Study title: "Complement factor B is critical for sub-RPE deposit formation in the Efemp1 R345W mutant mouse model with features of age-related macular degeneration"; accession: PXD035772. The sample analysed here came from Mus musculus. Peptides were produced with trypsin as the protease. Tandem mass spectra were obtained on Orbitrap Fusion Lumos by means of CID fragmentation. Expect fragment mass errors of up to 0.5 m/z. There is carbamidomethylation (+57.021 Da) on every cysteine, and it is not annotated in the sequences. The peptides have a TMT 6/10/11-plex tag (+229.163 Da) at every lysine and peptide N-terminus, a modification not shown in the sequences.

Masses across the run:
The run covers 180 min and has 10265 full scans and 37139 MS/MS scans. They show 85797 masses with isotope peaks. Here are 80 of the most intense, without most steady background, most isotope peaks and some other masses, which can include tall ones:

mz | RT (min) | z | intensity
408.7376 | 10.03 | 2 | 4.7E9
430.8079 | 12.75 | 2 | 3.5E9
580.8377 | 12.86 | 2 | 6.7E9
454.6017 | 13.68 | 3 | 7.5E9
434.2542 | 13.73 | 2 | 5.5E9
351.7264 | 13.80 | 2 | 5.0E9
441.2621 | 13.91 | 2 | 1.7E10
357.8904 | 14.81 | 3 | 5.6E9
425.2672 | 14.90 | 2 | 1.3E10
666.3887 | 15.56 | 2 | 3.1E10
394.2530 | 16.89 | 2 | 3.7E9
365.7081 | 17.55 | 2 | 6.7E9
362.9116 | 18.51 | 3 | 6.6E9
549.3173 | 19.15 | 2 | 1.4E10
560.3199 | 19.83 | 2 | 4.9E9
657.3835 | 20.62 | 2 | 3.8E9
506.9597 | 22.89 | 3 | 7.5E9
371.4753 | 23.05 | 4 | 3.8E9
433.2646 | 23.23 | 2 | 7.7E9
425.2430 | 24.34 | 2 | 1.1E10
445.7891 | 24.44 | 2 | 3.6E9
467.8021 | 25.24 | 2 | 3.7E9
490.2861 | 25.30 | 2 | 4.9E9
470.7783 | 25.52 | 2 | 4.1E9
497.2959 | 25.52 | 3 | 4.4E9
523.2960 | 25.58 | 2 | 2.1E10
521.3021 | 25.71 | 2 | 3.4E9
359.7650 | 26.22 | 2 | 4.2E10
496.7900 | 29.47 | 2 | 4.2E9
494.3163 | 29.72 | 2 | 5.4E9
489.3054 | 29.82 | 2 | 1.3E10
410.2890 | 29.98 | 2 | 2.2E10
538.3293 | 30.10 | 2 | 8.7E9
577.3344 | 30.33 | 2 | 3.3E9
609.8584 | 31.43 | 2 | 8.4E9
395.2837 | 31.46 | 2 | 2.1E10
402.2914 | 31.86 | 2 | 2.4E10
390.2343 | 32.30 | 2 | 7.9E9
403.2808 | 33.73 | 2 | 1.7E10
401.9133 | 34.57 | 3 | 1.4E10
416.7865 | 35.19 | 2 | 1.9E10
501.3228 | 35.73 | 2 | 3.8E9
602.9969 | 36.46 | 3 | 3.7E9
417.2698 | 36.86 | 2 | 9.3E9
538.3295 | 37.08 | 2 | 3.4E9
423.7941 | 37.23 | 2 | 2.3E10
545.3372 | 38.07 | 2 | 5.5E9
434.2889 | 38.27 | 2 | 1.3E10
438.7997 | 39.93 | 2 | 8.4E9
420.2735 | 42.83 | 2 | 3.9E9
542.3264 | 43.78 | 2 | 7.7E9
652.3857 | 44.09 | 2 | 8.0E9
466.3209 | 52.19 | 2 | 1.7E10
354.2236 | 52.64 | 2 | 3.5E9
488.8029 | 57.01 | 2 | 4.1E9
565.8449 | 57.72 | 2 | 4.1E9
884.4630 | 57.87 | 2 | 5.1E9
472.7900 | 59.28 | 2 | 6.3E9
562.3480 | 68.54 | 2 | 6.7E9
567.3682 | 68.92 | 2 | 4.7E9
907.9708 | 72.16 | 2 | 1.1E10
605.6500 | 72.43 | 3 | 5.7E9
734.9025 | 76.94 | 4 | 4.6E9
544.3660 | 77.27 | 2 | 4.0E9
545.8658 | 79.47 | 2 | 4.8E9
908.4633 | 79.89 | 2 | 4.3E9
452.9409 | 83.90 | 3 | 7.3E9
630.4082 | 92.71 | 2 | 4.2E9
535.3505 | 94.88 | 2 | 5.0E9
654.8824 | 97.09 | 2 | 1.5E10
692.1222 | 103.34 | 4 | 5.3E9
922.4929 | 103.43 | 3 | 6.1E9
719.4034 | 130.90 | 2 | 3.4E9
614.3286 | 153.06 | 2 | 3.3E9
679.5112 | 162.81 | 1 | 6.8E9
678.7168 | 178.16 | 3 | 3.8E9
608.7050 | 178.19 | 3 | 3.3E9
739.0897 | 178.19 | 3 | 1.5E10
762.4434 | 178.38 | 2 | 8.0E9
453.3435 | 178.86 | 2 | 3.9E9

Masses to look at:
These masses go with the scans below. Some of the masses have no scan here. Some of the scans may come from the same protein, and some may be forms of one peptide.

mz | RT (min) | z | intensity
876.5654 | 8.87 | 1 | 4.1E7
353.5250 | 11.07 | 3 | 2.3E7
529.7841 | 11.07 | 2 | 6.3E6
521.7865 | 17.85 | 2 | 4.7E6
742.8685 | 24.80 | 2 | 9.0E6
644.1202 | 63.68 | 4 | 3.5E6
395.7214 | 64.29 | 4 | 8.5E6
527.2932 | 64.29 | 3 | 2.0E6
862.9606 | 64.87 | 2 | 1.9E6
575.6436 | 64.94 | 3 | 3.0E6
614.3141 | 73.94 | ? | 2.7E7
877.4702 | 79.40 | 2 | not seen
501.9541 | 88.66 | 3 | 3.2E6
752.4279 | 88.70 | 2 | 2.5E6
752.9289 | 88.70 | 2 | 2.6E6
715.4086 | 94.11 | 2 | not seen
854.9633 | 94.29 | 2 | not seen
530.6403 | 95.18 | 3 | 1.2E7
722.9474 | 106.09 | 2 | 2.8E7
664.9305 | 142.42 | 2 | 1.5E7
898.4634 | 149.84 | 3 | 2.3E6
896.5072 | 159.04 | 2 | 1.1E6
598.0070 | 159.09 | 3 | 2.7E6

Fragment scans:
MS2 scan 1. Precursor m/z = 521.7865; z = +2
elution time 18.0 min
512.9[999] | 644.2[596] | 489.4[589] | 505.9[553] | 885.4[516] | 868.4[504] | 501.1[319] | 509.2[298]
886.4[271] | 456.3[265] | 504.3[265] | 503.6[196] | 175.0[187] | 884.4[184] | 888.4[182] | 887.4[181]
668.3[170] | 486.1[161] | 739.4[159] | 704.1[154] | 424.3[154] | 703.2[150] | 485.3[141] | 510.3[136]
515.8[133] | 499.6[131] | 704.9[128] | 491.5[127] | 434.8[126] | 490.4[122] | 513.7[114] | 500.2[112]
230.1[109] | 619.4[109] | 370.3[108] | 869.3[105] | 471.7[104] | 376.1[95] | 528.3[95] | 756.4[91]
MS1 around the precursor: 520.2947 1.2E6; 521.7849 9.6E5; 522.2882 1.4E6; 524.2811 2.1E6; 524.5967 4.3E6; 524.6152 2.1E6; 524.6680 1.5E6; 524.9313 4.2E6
Putative peptide: GHLMAER
Conf.: 0.98
Also possible: none found
From: PEX5-related protein (Pex5l, Q8C437)
Fragment matches: y1 +R (175.0), y5 (619.4), y6 +H (756.4), b2 +GH (424.3), b4 +LM (668.3), b5 +A (739.4), b6 +E (868.4), b6^2 (434.8), precursor-18^2 (512.9), b6 M+1 (869.3)

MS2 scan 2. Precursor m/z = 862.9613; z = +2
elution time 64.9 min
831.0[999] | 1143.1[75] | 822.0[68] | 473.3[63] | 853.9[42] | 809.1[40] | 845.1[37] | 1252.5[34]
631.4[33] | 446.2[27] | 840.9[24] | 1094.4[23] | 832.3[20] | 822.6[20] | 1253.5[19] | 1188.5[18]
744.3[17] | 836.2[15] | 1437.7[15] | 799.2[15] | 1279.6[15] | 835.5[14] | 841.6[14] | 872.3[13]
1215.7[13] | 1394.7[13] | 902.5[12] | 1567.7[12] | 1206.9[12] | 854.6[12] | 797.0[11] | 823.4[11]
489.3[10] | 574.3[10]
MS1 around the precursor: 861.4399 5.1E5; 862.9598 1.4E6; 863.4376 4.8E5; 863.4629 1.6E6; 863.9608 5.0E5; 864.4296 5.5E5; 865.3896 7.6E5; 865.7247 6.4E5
Putative peptide: TDETM[Oxidation]GTLGTPK
Conf.: 0.90
Also possible: none found
From: Aftiphilin (Aftph, Q80WT5)
Fragment matches: y2 +PK (473.3), y3 +T (574.3), y4 +G (631.4), b2 +TD (446.2), b8 (1094.4), b10 +GT (1252.5), precursor-18^2 (853.9), b10 M+1 (1253.5)

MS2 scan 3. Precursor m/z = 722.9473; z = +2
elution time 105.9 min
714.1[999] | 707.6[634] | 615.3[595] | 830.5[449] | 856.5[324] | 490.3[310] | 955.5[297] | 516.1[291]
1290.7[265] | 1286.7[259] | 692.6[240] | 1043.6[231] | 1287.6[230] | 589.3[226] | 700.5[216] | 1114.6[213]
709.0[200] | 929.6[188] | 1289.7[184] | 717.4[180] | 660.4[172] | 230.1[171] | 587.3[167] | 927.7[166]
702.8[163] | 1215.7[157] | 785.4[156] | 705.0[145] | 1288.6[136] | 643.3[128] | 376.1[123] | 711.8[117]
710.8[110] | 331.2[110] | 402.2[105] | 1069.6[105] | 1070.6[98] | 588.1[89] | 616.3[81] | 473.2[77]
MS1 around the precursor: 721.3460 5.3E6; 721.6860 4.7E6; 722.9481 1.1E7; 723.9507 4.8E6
Putative peptide: TANVLGAVNK
Conf.: 0.99
Also possible: none found
From: Sister chromatid cohesion protein PDS5 homolog B (Pds5b, Q4VA53)
Fragment matches: y1 +K (376.1), y2 +N (490.3), y3 +V (589.3), y4 +A (660.4), y5 +G (717.4), y6 +L (830.5), y7 +V (929.6), y8 +N (1043.6), y9 +A (1114.6), b1 +T (331.2), b2 +A (402.2), b4 +NV (615.3), b6 +LG (785.4), b7 +A (856.5), b8 +V (955.5), b9 +N (1069.6), y2-17 (473.2), y4-17 (643.3), a4 (587.3), a5 or y5-17 (700.5), precursor-18^2 (714.1), b4 M+1 (616.3)

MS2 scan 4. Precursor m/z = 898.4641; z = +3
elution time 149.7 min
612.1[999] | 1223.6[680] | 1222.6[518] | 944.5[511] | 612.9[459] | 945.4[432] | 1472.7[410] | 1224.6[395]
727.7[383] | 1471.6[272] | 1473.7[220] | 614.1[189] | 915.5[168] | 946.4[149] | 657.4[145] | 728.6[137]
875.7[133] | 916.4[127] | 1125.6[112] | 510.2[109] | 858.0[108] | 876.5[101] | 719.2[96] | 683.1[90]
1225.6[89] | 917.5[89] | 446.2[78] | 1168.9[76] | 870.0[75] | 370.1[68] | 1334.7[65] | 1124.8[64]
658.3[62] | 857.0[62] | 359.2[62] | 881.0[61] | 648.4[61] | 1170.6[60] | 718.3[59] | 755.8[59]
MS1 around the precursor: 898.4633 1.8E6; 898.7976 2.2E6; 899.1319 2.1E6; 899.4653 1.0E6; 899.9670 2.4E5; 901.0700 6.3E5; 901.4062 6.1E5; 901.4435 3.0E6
Putative peptide: EGVTEAGAPQGSSAPPLPCVLSPSR
Conf.: 0.90
Also possible: none found
From: Arfaptin-1 (Arfip1, G5E8V9)
Fragment matches: y4 (446.2), y8 (915.5), y10 +PL (1125.6), y11 +P (1222.6), y11^2 (612.1), y17^2 (875.7), b8 (944.5), b12^2 (657.4), b14 +SA (1471.6), b21^2 (1124.8), b12-18^2 (648.4), b14-18^2 (727.7), b17-18^2 (881.0), y8 M+1 (916.4)

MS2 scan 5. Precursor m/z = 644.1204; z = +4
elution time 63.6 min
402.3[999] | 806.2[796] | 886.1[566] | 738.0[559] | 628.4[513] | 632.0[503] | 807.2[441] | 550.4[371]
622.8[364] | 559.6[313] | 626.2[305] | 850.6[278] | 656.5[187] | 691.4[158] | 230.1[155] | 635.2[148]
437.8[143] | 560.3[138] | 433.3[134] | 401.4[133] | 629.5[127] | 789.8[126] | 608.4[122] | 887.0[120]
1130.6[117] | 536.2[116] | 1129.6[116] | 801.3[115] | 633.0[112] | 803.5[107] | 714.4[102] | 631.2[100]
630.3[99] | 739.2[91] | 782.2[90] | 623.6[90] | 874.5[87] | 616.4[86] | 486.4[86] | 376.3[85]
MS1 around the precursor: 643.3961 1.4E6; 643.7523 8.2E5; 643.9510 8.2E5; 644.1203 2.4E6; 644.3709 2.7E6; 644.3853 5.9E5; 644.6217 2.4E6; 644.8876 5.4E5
Putative peptide: KTDAPQPDVKDEEGK
Conf.: 0.99
Also possible: none found
From: Calnexin (Canx, P35564)
Fragment matches: y1 +K (376.3), y2 +G (433.3), y4 +EE (691.4), y5 +D (806.2), y7^2 +VK (632.0), y9^2 +PD (738.0), y11^2 +PQ (850.6), y12^2 +A (886.1), b3 +KTD (803.5), b3^2 (402.3), b4 +A (874.5), b4^2 (437.8), b6^2 +PQ (550.4), b8^2 +PD (656.5), b11^3 +VKD (628.4), b13^3 +EE (714.4), a1 (559.6), b5^2 or y9-18^3 (486.4), y5 M+1 (807.2)

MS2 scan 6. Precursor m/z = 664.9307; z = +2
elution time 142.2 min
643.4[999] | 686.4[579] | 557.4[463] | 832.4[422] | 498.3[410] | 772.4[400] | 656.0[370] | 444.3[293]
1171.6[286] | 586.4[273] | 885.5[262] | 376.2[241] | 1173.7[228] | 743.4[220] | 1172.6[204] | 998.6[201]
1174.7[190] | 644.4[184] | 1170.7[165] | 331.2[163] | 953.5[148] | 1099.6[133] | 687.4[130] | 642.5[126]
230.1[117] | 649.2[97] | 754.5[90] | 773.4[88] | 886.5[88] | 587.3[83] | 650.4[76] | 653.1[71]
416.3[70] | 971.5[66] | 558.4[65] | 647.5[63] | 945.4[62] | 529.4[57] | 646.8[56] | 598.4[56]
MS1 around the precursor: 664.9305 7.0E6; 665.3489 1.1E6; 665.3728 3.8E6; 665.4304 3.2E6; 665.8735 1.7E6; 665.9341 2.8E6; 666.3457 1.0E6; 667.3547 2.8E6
Putative peptide: TLLEGPLK
Conf.: 0.99
Also possible: none found
From: Latent-transforming growth factor beta-binding protein 2 (Ltbp2, O08999)
Fragment matches: y1 +K (376.2), y3 +PL (586.4), y4 +G (643.4), y5 +E (772.4), y6 +L (885.5), y7 +L (998.6), b1 +T (331.2), b2 +L (444.3), b3 +L (557.4), b4 +E (686.4), b5 +G (743.4), b7 +PL (953.5), y5-18 (754.5), a2 (416.3), a3 (529.4), precursor-18^2 (656.0), b3 M+1 (558.4), y3 M+1 (587.3), y4 M+1 (644.4), b4 M+1 (687.4), y5 M+1 (773.4), y6 M+1 (886.5)

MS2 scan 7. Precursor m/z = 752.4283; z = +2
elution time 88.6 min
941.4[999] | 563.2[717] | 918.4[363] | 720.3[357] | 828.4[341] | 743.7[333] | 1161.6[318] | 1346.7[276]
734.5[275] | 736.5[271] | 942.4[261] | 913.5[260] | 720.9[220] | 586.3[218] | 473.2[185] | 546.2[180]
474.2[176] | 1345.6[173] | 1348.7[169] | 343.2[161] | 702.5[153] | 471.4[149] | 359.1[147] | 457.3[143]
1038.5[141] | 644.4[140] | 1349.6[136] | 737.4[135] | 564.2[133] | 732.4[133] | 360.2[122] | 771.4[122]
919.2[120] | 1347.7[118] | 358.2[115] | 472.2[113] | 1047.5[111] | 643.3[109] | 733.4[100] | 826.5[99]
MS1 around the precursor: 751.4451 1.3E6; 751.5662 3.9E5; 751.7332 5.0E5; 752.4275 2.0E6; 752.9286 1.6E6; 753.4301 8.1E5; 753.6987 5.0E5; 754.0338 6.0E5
Putative peptide: LNEGQGLPPPPR
Conf.: 0.99
Also possible: none found
From: Scaffold attachment factor B2 (Safb2, Q80YR5)
Fragment matches: y5 (563.2), y7 +GL (733.4), y9 +GQ (918.4), y10 +E (1047.5), y11 +N (1161.6), b1 +L (343.2), b2 +N (457.3), b3 +E (586.3), b4 +G (643.3), b5 +Q (771.4), b6 +G (828.4), b7 +L (941.4), b8 +P (1038.5), y5-17 (546.2), a7 (913.5), precursor-18^2 (743.7), y5 M+1 (564.2), y9 M+1 (919.2), b7 M+1 (942.4)

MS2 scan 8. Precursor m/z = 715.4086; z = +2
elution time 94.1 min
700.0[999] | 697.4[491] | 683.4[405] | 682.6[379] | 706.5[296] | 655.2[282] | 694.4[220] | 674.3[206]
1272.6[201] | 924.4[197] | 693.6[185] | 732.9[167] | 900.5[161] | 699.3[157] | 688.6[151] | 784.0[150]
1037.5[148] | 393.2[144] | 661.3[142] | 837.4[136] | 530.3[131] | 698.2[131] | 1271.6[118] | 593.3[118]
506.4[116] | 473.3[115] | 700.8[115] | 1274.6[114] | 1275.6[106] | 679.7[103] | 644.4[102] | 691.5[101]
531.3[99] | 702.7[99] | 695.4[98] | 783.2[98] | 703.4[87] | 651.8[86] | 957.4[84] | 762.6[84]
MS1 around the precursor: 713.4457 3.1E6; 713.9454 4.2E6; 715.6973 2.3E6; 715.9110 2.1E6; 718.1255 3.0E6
Putative peptide: YLSYGSGPK
Conf.: 0.99
Also possible: none found
From: Ubiquitin carboxyl-terminal hydrolase 25 (Usp25, P57080)
Fragment matches: y2 +PK (473.3), y3 +G (530.3), y5 +GS (674.3), y6 +Y (837.4), y7 +S (924.4), y8 +L (1037.5), b1 +Y (393.2), b2 +L (506.4), b3 +S (593.3), b6 +YGS (900.5), b7 +G (957.4), precursor-18^2 (706.5)

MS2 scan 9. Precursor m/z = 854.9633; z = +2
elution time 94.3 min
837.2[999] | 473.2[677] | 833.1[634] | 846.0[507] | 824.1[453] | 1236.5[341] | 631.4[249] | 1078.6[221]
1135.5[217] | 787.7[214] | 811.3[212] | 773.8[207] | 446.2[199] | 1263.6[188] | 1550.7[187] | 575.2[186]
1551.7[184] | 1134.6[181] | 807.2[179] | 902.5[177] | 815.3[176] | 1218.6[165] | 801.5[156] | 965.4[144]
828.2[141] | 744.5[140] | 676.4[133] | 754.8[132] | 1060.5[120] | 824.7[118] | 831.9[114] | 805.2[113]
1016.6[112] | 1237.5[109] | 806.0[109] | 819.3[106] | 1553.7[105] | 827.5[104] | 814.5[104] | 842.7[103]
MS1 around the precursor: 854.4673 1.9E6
Against scan 2, this peptide measures about 16.00 Da lighter. The peaks in common include that scan's b2, y2 and y4. Shifted by that mass: that scan's b8 to 1078.6, b10 to 1236.5.
Putative peptide: TDETMGTLGTPK
Conf.: 0.99
Also possible: none found
From: Aftiphilin (Aftph, Q80WT5)
Fragment matches: y2 +PK (473.2), y4 +GT (631.4), y5 +L (744.5), y7 +GT (902.5), y9 +TM (1134.6), y10 +E (1263.6), b2 +TD (446.2), b3 +E (575.2), b4 +T (676.4), b5 +M (807.2), b7 +GT (965.4), b8 +L (1078.6), b9 +G (1135.5), b10 +T (1236.5), y6-18 (827.5), y8-17 (1016.6), b8-18 (1060.5), b10-18 (1218.6), precursor-18^2 (846.0), b10 M+1 (1237.5)

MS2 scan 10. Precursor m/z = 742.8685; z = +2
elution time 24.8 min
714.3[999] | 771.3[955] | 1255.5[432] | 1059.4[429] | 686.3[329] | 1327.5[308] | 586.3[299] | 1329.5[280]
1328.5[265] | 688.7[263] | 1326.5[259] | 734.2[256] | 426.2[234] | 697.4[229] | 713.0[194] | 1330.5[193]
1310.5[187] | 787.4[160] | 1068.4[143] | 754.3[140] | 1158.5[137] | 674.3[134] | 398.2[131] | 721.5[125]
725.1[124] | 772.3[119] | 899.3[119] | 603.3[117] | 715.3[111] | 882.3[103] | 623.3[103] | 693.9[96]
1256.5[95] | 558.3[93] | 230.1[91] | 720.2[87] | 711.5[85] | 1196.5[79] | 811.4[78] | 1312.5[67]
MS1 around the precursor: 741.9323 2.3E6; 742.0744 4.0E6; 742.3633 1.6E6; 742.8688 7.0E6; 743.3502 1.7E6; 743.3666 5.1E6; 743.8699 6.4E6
Putative peptide: PVCQPPCQNR
Conf.: 0.99
Also possible: none found
From: Latent-transforming growth factor beta-binding protein 2 (Ltbp2, O08999)
Fragment matches: y5 (674.3), y6 +P (771.3), y7 +Q (899.3), y8 +C (1059.4), y9 +V (1158.5), b2 +PV (426.2), b3 +C (586.3), b4 +Q (714.3), b5 +P (811.4), b7 +PC (1068.4), b8 +Q (1196.5), b9 +N (1310.5), y6-17 (754.3), y7-17 (882.3), b4-17 (697.4), a2 (398.2), a3 (558.3), a4 (686.3), b4 M+1 (715.3), y6 M+1 (772.3)

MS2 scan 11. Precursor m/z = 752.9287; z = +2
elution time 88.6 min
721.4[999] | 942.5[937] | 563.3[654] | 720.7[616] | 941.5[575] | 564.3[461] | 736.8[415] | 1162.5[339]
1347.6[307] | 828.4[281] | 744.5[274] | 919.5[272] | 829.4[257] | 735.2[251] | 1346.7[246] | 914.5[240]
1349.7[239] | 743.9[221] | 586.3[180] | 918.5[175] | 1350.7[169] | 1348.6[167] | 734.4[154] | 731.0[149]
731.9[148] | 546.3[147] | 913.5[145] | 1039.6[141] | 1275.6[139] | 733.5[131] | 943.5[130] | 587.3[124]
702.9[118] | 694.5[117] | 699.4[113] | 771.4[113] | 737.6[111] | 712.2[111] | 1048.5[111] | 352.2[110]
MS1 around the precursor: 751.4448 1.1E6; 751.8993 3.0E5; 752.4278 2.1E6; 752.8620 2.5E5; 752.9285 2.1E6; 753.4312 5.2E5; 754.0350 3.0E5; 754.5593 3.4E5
Putative peptide: LNEGQGLPPPPR picked at isotope +1
Conf.: 0.75
Also possible: anything else, probability 0.25
From: Scaffold attachment factor B2 (Safb2, Q80YR5), if the peptide is right
Fragment matches: y5 (563.3), y7 +GL (733.5), y9 +GQ (918.5), b3 +LNE (586.3), b5 +GQ (771.4), b6 +G (828.4), b7 +L (941.5), y3-17 (352.2), y5-17 (546.3), a7 (913.5)

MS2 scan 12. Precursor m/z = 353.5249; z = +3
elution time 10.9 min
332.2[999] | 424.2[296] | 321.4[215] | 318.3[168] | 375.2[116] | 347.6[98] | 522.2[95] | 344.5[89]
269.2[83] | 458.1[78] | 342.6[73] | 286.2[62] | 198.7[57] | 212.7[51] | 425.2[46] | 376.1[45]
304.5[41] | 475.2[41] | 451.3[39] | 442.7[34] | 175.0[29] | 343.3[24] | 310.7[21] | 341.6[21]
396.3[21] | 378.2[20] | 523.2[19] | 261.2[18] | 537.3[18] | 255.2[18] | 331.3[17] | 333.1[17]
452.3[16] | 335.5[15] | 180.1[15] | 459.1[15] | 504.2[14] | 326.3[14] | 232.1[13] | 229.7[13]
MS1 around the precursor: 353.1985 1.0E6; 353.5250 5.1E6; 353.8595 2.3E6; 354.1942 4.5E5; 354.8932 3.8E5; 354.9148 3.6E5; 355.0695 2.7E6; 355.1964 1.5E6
Compared with scan 1, the neutral mass is about 15.99 Da heavier. Shared peaks include that scan's b2 and y1. Shifted by that mass, divided by the ion's charge: scan 1's b6^2 to 442.7.
Putative peptide: GHLM[Oxidation]AER
Conf.: 0.98
Also possible: none found
From: PEX5-related protein (Pex5l, Q8C437)
Fragment matches: y1 +R (175.0), y3 +AE (375.2), y4 +M[Oxidation] (522.2), y5^2 +L (318.3), b2 +GH (424.2), b2^2 (212.7), b3^2 +L (269.2), b4^2 +M[Oxidation] (342.6), b6^2 +AE (442.7), a2 (396.3), precursor-18^3 (347.6), b2 M+1 (425.2), y4 M+1 (523.2)

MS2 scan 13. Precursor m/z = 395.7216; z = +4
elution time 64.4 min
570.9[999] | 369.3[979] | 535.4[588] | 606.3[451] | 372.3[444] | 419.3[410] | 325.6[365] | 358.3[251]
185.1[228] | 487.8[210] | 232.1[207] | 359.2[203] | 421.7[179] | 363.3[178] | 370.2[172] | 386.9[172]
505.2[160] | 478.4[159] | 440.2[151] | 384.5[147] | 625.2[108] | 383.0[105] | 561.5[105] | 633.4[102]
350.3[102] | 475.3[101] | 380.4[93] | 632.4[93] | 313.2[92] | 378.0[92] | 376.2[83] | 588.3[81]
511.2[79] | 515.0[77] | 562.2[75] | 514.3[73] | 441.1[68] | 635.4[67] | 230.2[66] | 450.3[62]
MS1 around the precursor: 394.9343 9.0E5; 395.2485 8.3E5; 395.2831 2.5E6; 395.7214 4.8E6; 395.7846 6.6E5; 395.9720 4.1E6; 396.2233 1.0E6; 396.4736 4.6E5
Putative peptide: AGFTHVLNAAHGR
Conf.: 0.99
Also possible: none found
From: Dual specificity phosphatase 29 (Dusp29, Q8BK84)
Fragment matches: y2 +GR (232.1), y3 +H (369.3), y4 +A (440.2), y5 +A (511.2), y6 +N (625.2), y6^2 (313.2), y8^2 +VL (419.3), y9^2 +H (487.8), y9^3 (325.6), b2 +AG (358.3), b3 +F (505.2), b5^2 +TH (372.3), b6^2 +V (421.7), b7^2 +L (478.4), b8^2 +N (535.4), b9^2 +A (570.9), b11^3 +AH (450.3), b4-18 (588.3), b4 or b10^2 (606.3), y3 M+1 (370.2)

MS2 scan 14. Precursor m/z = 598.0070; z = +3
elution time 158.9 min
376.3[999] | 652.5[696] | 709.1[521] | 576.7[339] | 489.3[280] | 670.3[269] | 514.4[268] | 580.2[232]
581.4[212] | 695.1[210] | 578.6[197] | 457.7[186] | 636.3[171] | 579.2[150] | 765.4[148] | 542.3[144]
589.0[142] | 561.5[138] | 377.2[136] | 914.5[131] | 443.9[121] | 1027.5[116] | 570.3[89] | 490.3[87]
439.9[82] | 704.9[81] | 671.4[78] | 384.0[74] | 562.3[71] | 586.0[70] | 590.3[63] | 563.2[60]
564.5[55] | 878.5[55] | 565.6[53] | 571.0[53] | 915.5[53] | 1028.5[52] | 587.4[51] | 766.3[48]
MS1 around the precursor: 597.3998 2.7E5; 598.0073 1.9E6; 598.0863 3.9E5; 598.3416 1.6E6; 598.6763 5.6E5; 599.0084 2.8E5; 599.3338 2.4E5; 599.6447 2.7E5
Putative peptide: QPTNPFLEM[Oxidation]IK
Conf.: 0.99
Also possible: none found
From: Sister chromatid cohesion protein PDS5 homolog B (Pds5b, Q4VA53)
Fragment matches: y1 +K (376.3), y2 +I (489.3), y3 +M[Oxidation] (636.3), y4 +E (765.4), y5 +L (878.5), y5^2 (439.9), b4 (670.3), b6 +PF (914.5), b6^2 (457.7), b7 +L (1027.5), b7^2 (514.4), b8^2 +E (578.6), b9^2 +M[Oxidation] (652.5), b10^2 +I (709.1), y1 M+1 (377.2), y2 M+1 (490.3), b4 M+1 (671.4), y4 M+1 (766.3), b6 M+1 (915.5), b7 M+1 (1028.5)

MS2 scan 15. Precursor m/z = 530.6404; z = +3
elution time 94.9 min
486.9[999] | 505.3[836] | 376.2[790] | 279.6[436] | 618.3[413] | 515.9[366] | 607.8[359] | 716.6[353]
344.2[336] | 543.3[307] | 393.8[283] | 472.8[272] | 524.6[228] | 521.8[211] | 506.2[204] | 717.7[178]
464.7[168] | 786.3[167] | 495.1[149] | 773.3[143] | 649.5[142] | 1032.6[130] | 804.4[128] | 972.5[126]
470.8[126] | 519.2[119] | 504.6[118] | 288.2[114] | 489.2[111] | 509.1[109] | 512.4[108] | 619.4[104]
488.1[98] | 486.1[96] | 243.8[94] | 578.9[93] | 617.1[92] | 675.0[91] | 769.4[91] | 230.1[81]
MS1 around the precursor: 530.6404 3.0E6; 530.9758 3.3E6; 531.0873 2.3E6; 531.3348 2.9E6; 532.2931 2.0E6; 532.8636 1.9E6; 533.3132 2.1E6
Putative peptide: RGDEVWIEK
Conf.: 0.99
Also possible: none found
From: Complement C1q subcomponent subunit A (C1qa, P98086)
Fragment matches: y1 +K (376.2), y2 +E (505.3), y3 +I (618.3), y4 +W (804.4), y6 +EV (1032.6), b3^2 +RGD (279.6), b4^2 +E (344.2), b5 +V (786.3), b6 +W (972.5), b6^2 (486.9), b7^2 +I (543.3), b8^2 +E (607.8), b5-17 (769.4), b5^2 or y4-18^2 (393.8), precursor-18^3 (524.6), y2 M+1 (506.2), y3 M+1 (619.4)

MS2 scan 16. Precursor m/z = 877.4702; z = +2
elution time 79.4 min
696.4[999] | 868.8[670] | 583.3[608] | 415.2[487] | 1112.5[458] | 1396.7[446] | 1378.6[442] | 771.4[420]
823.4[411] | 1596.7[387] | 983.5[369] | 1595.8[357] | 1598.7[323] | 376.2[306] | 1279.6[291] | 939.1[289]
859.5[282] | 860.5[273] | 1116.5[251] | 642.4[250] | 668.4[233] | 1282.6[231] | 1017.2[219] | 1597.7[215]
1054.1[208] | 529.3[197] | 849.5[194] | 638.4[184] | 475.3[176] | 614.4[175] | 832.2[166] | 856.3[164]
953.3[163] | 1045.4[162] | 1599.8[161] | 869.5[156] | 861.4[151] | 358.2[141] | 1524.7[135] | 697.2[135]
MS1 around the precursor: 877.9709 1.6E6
Putative peptide: QNGIECGGAYVK
Conf.: 0.99
Also possible: none found
From: Calnexin (Canx, P35564)
Fragment matches: y1 +K (376.2), y2 +V (475.3), y3 +Y (638.4), y6 +GGA (823.4), y7 +C (983.5), y8 +E (1112.5), y10 +GI (1282.6), y11 +N (1396.7), b1 +Q (358.2), b3 +NG (529.3), b4 +I (642.4), b5 +E (771.4), b8 +CGG (1045.4), b9 +A (1116.5), b10 +Y (1279.6), b11 +V (1378.6), a4 (614.4), precursor-18^2 (868.8)

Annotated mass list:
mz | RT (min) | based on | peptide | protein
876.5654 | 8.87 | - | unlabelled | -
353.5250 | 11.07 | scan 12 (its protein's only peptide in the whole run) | GHLM[Oxidation]AER | Pex5l (rests on one peptide)
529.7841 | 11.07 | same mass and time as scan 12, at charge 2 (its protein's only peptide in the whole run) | GHLM[Oxidation]AER | Pex5l (rests on one peptide)
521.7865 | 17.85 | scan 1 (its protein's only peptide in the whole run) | GHLMAER | Pex5l (rests on one peptide)
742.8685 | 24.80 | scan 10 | PVCQPPCQNR | Ltbp2
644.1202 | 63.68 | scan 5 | KTDAPQPDVKDEEGK | Canx
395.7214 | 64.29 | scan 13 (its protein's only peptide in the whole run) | AGFTHVLNAAHGR | Dusp29 (rests on one peptide)
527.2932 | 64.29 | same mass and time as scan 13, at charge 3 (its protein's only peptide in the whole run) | AGFTHVLNAAHGR | Dusp29 (rests on one peptide)
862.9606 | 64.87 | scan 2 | TDETM[Oxidation]GTLGTPK | Aftph
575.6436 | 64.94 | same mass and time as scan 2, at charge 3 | TDETM[Oxidation]GTLGTPK | Aftph
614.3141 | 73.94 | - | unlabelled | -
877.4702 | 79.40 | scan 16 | QNGIECGGAYVK | Canx
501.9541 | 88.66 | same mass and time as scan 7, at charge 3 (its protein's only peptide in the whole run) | LNEGQGLPPPPR | Safb2 (rests on one peptide)
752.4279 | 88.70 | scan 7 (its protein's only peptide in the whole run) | LNEGQGLPPPPR | Safb2 (rests on one peptide)
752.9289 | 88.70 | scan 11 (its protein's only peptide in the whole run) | LNEGQGLPPPPR picked at isotope +1 (uncertain) | Safb2, if the peptide is right (rests on one peptide)
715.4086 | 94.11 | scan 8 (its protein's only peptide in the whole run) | YLSYGSGPK | Usp25 (rests on one peptide)
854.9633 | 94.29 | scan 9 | TDETMGTLGTPK | Aftph
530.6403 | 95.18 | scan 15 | RGDEVWIEK | C1qa
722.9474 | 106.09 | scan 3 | TANVLGAVNK | Pds5b
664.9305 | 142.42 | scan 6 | TLLEGPLK | Ltbp2
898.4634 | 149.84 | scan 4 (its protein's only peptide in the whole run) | EGVTEAGAPQGSSAPPLPCVLSPSR | Arfip1 (rests on one peptide)
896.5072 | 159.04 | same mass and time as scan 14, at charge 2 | QPTNPFLEM[Oxidation]IK | Pds5b
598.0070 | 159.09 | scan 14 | QPTNPFLEM[Oxidation]IK | Pds5b

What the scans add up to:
- Scans 3 and 14: 2 peptides of Sister chromatid cohesion protein PDS5 homolog B (Pds5b, Q4VA53). These scans cover residues 592-602 and 1127-1136 of its 1446 residues.
- Scans 5 and 16: 2 peptides of Calnexin (Canx, P35564). These scans cover residues 156-167 and 517-531 of its 591 residues.
- Scans 6 and 10: 2 peptides of Latent-transforming growth factor beta-binding protein 2 (Ltbp2, O08999). These scans cover residues 183-192 and 432-439 of its 1813 residues.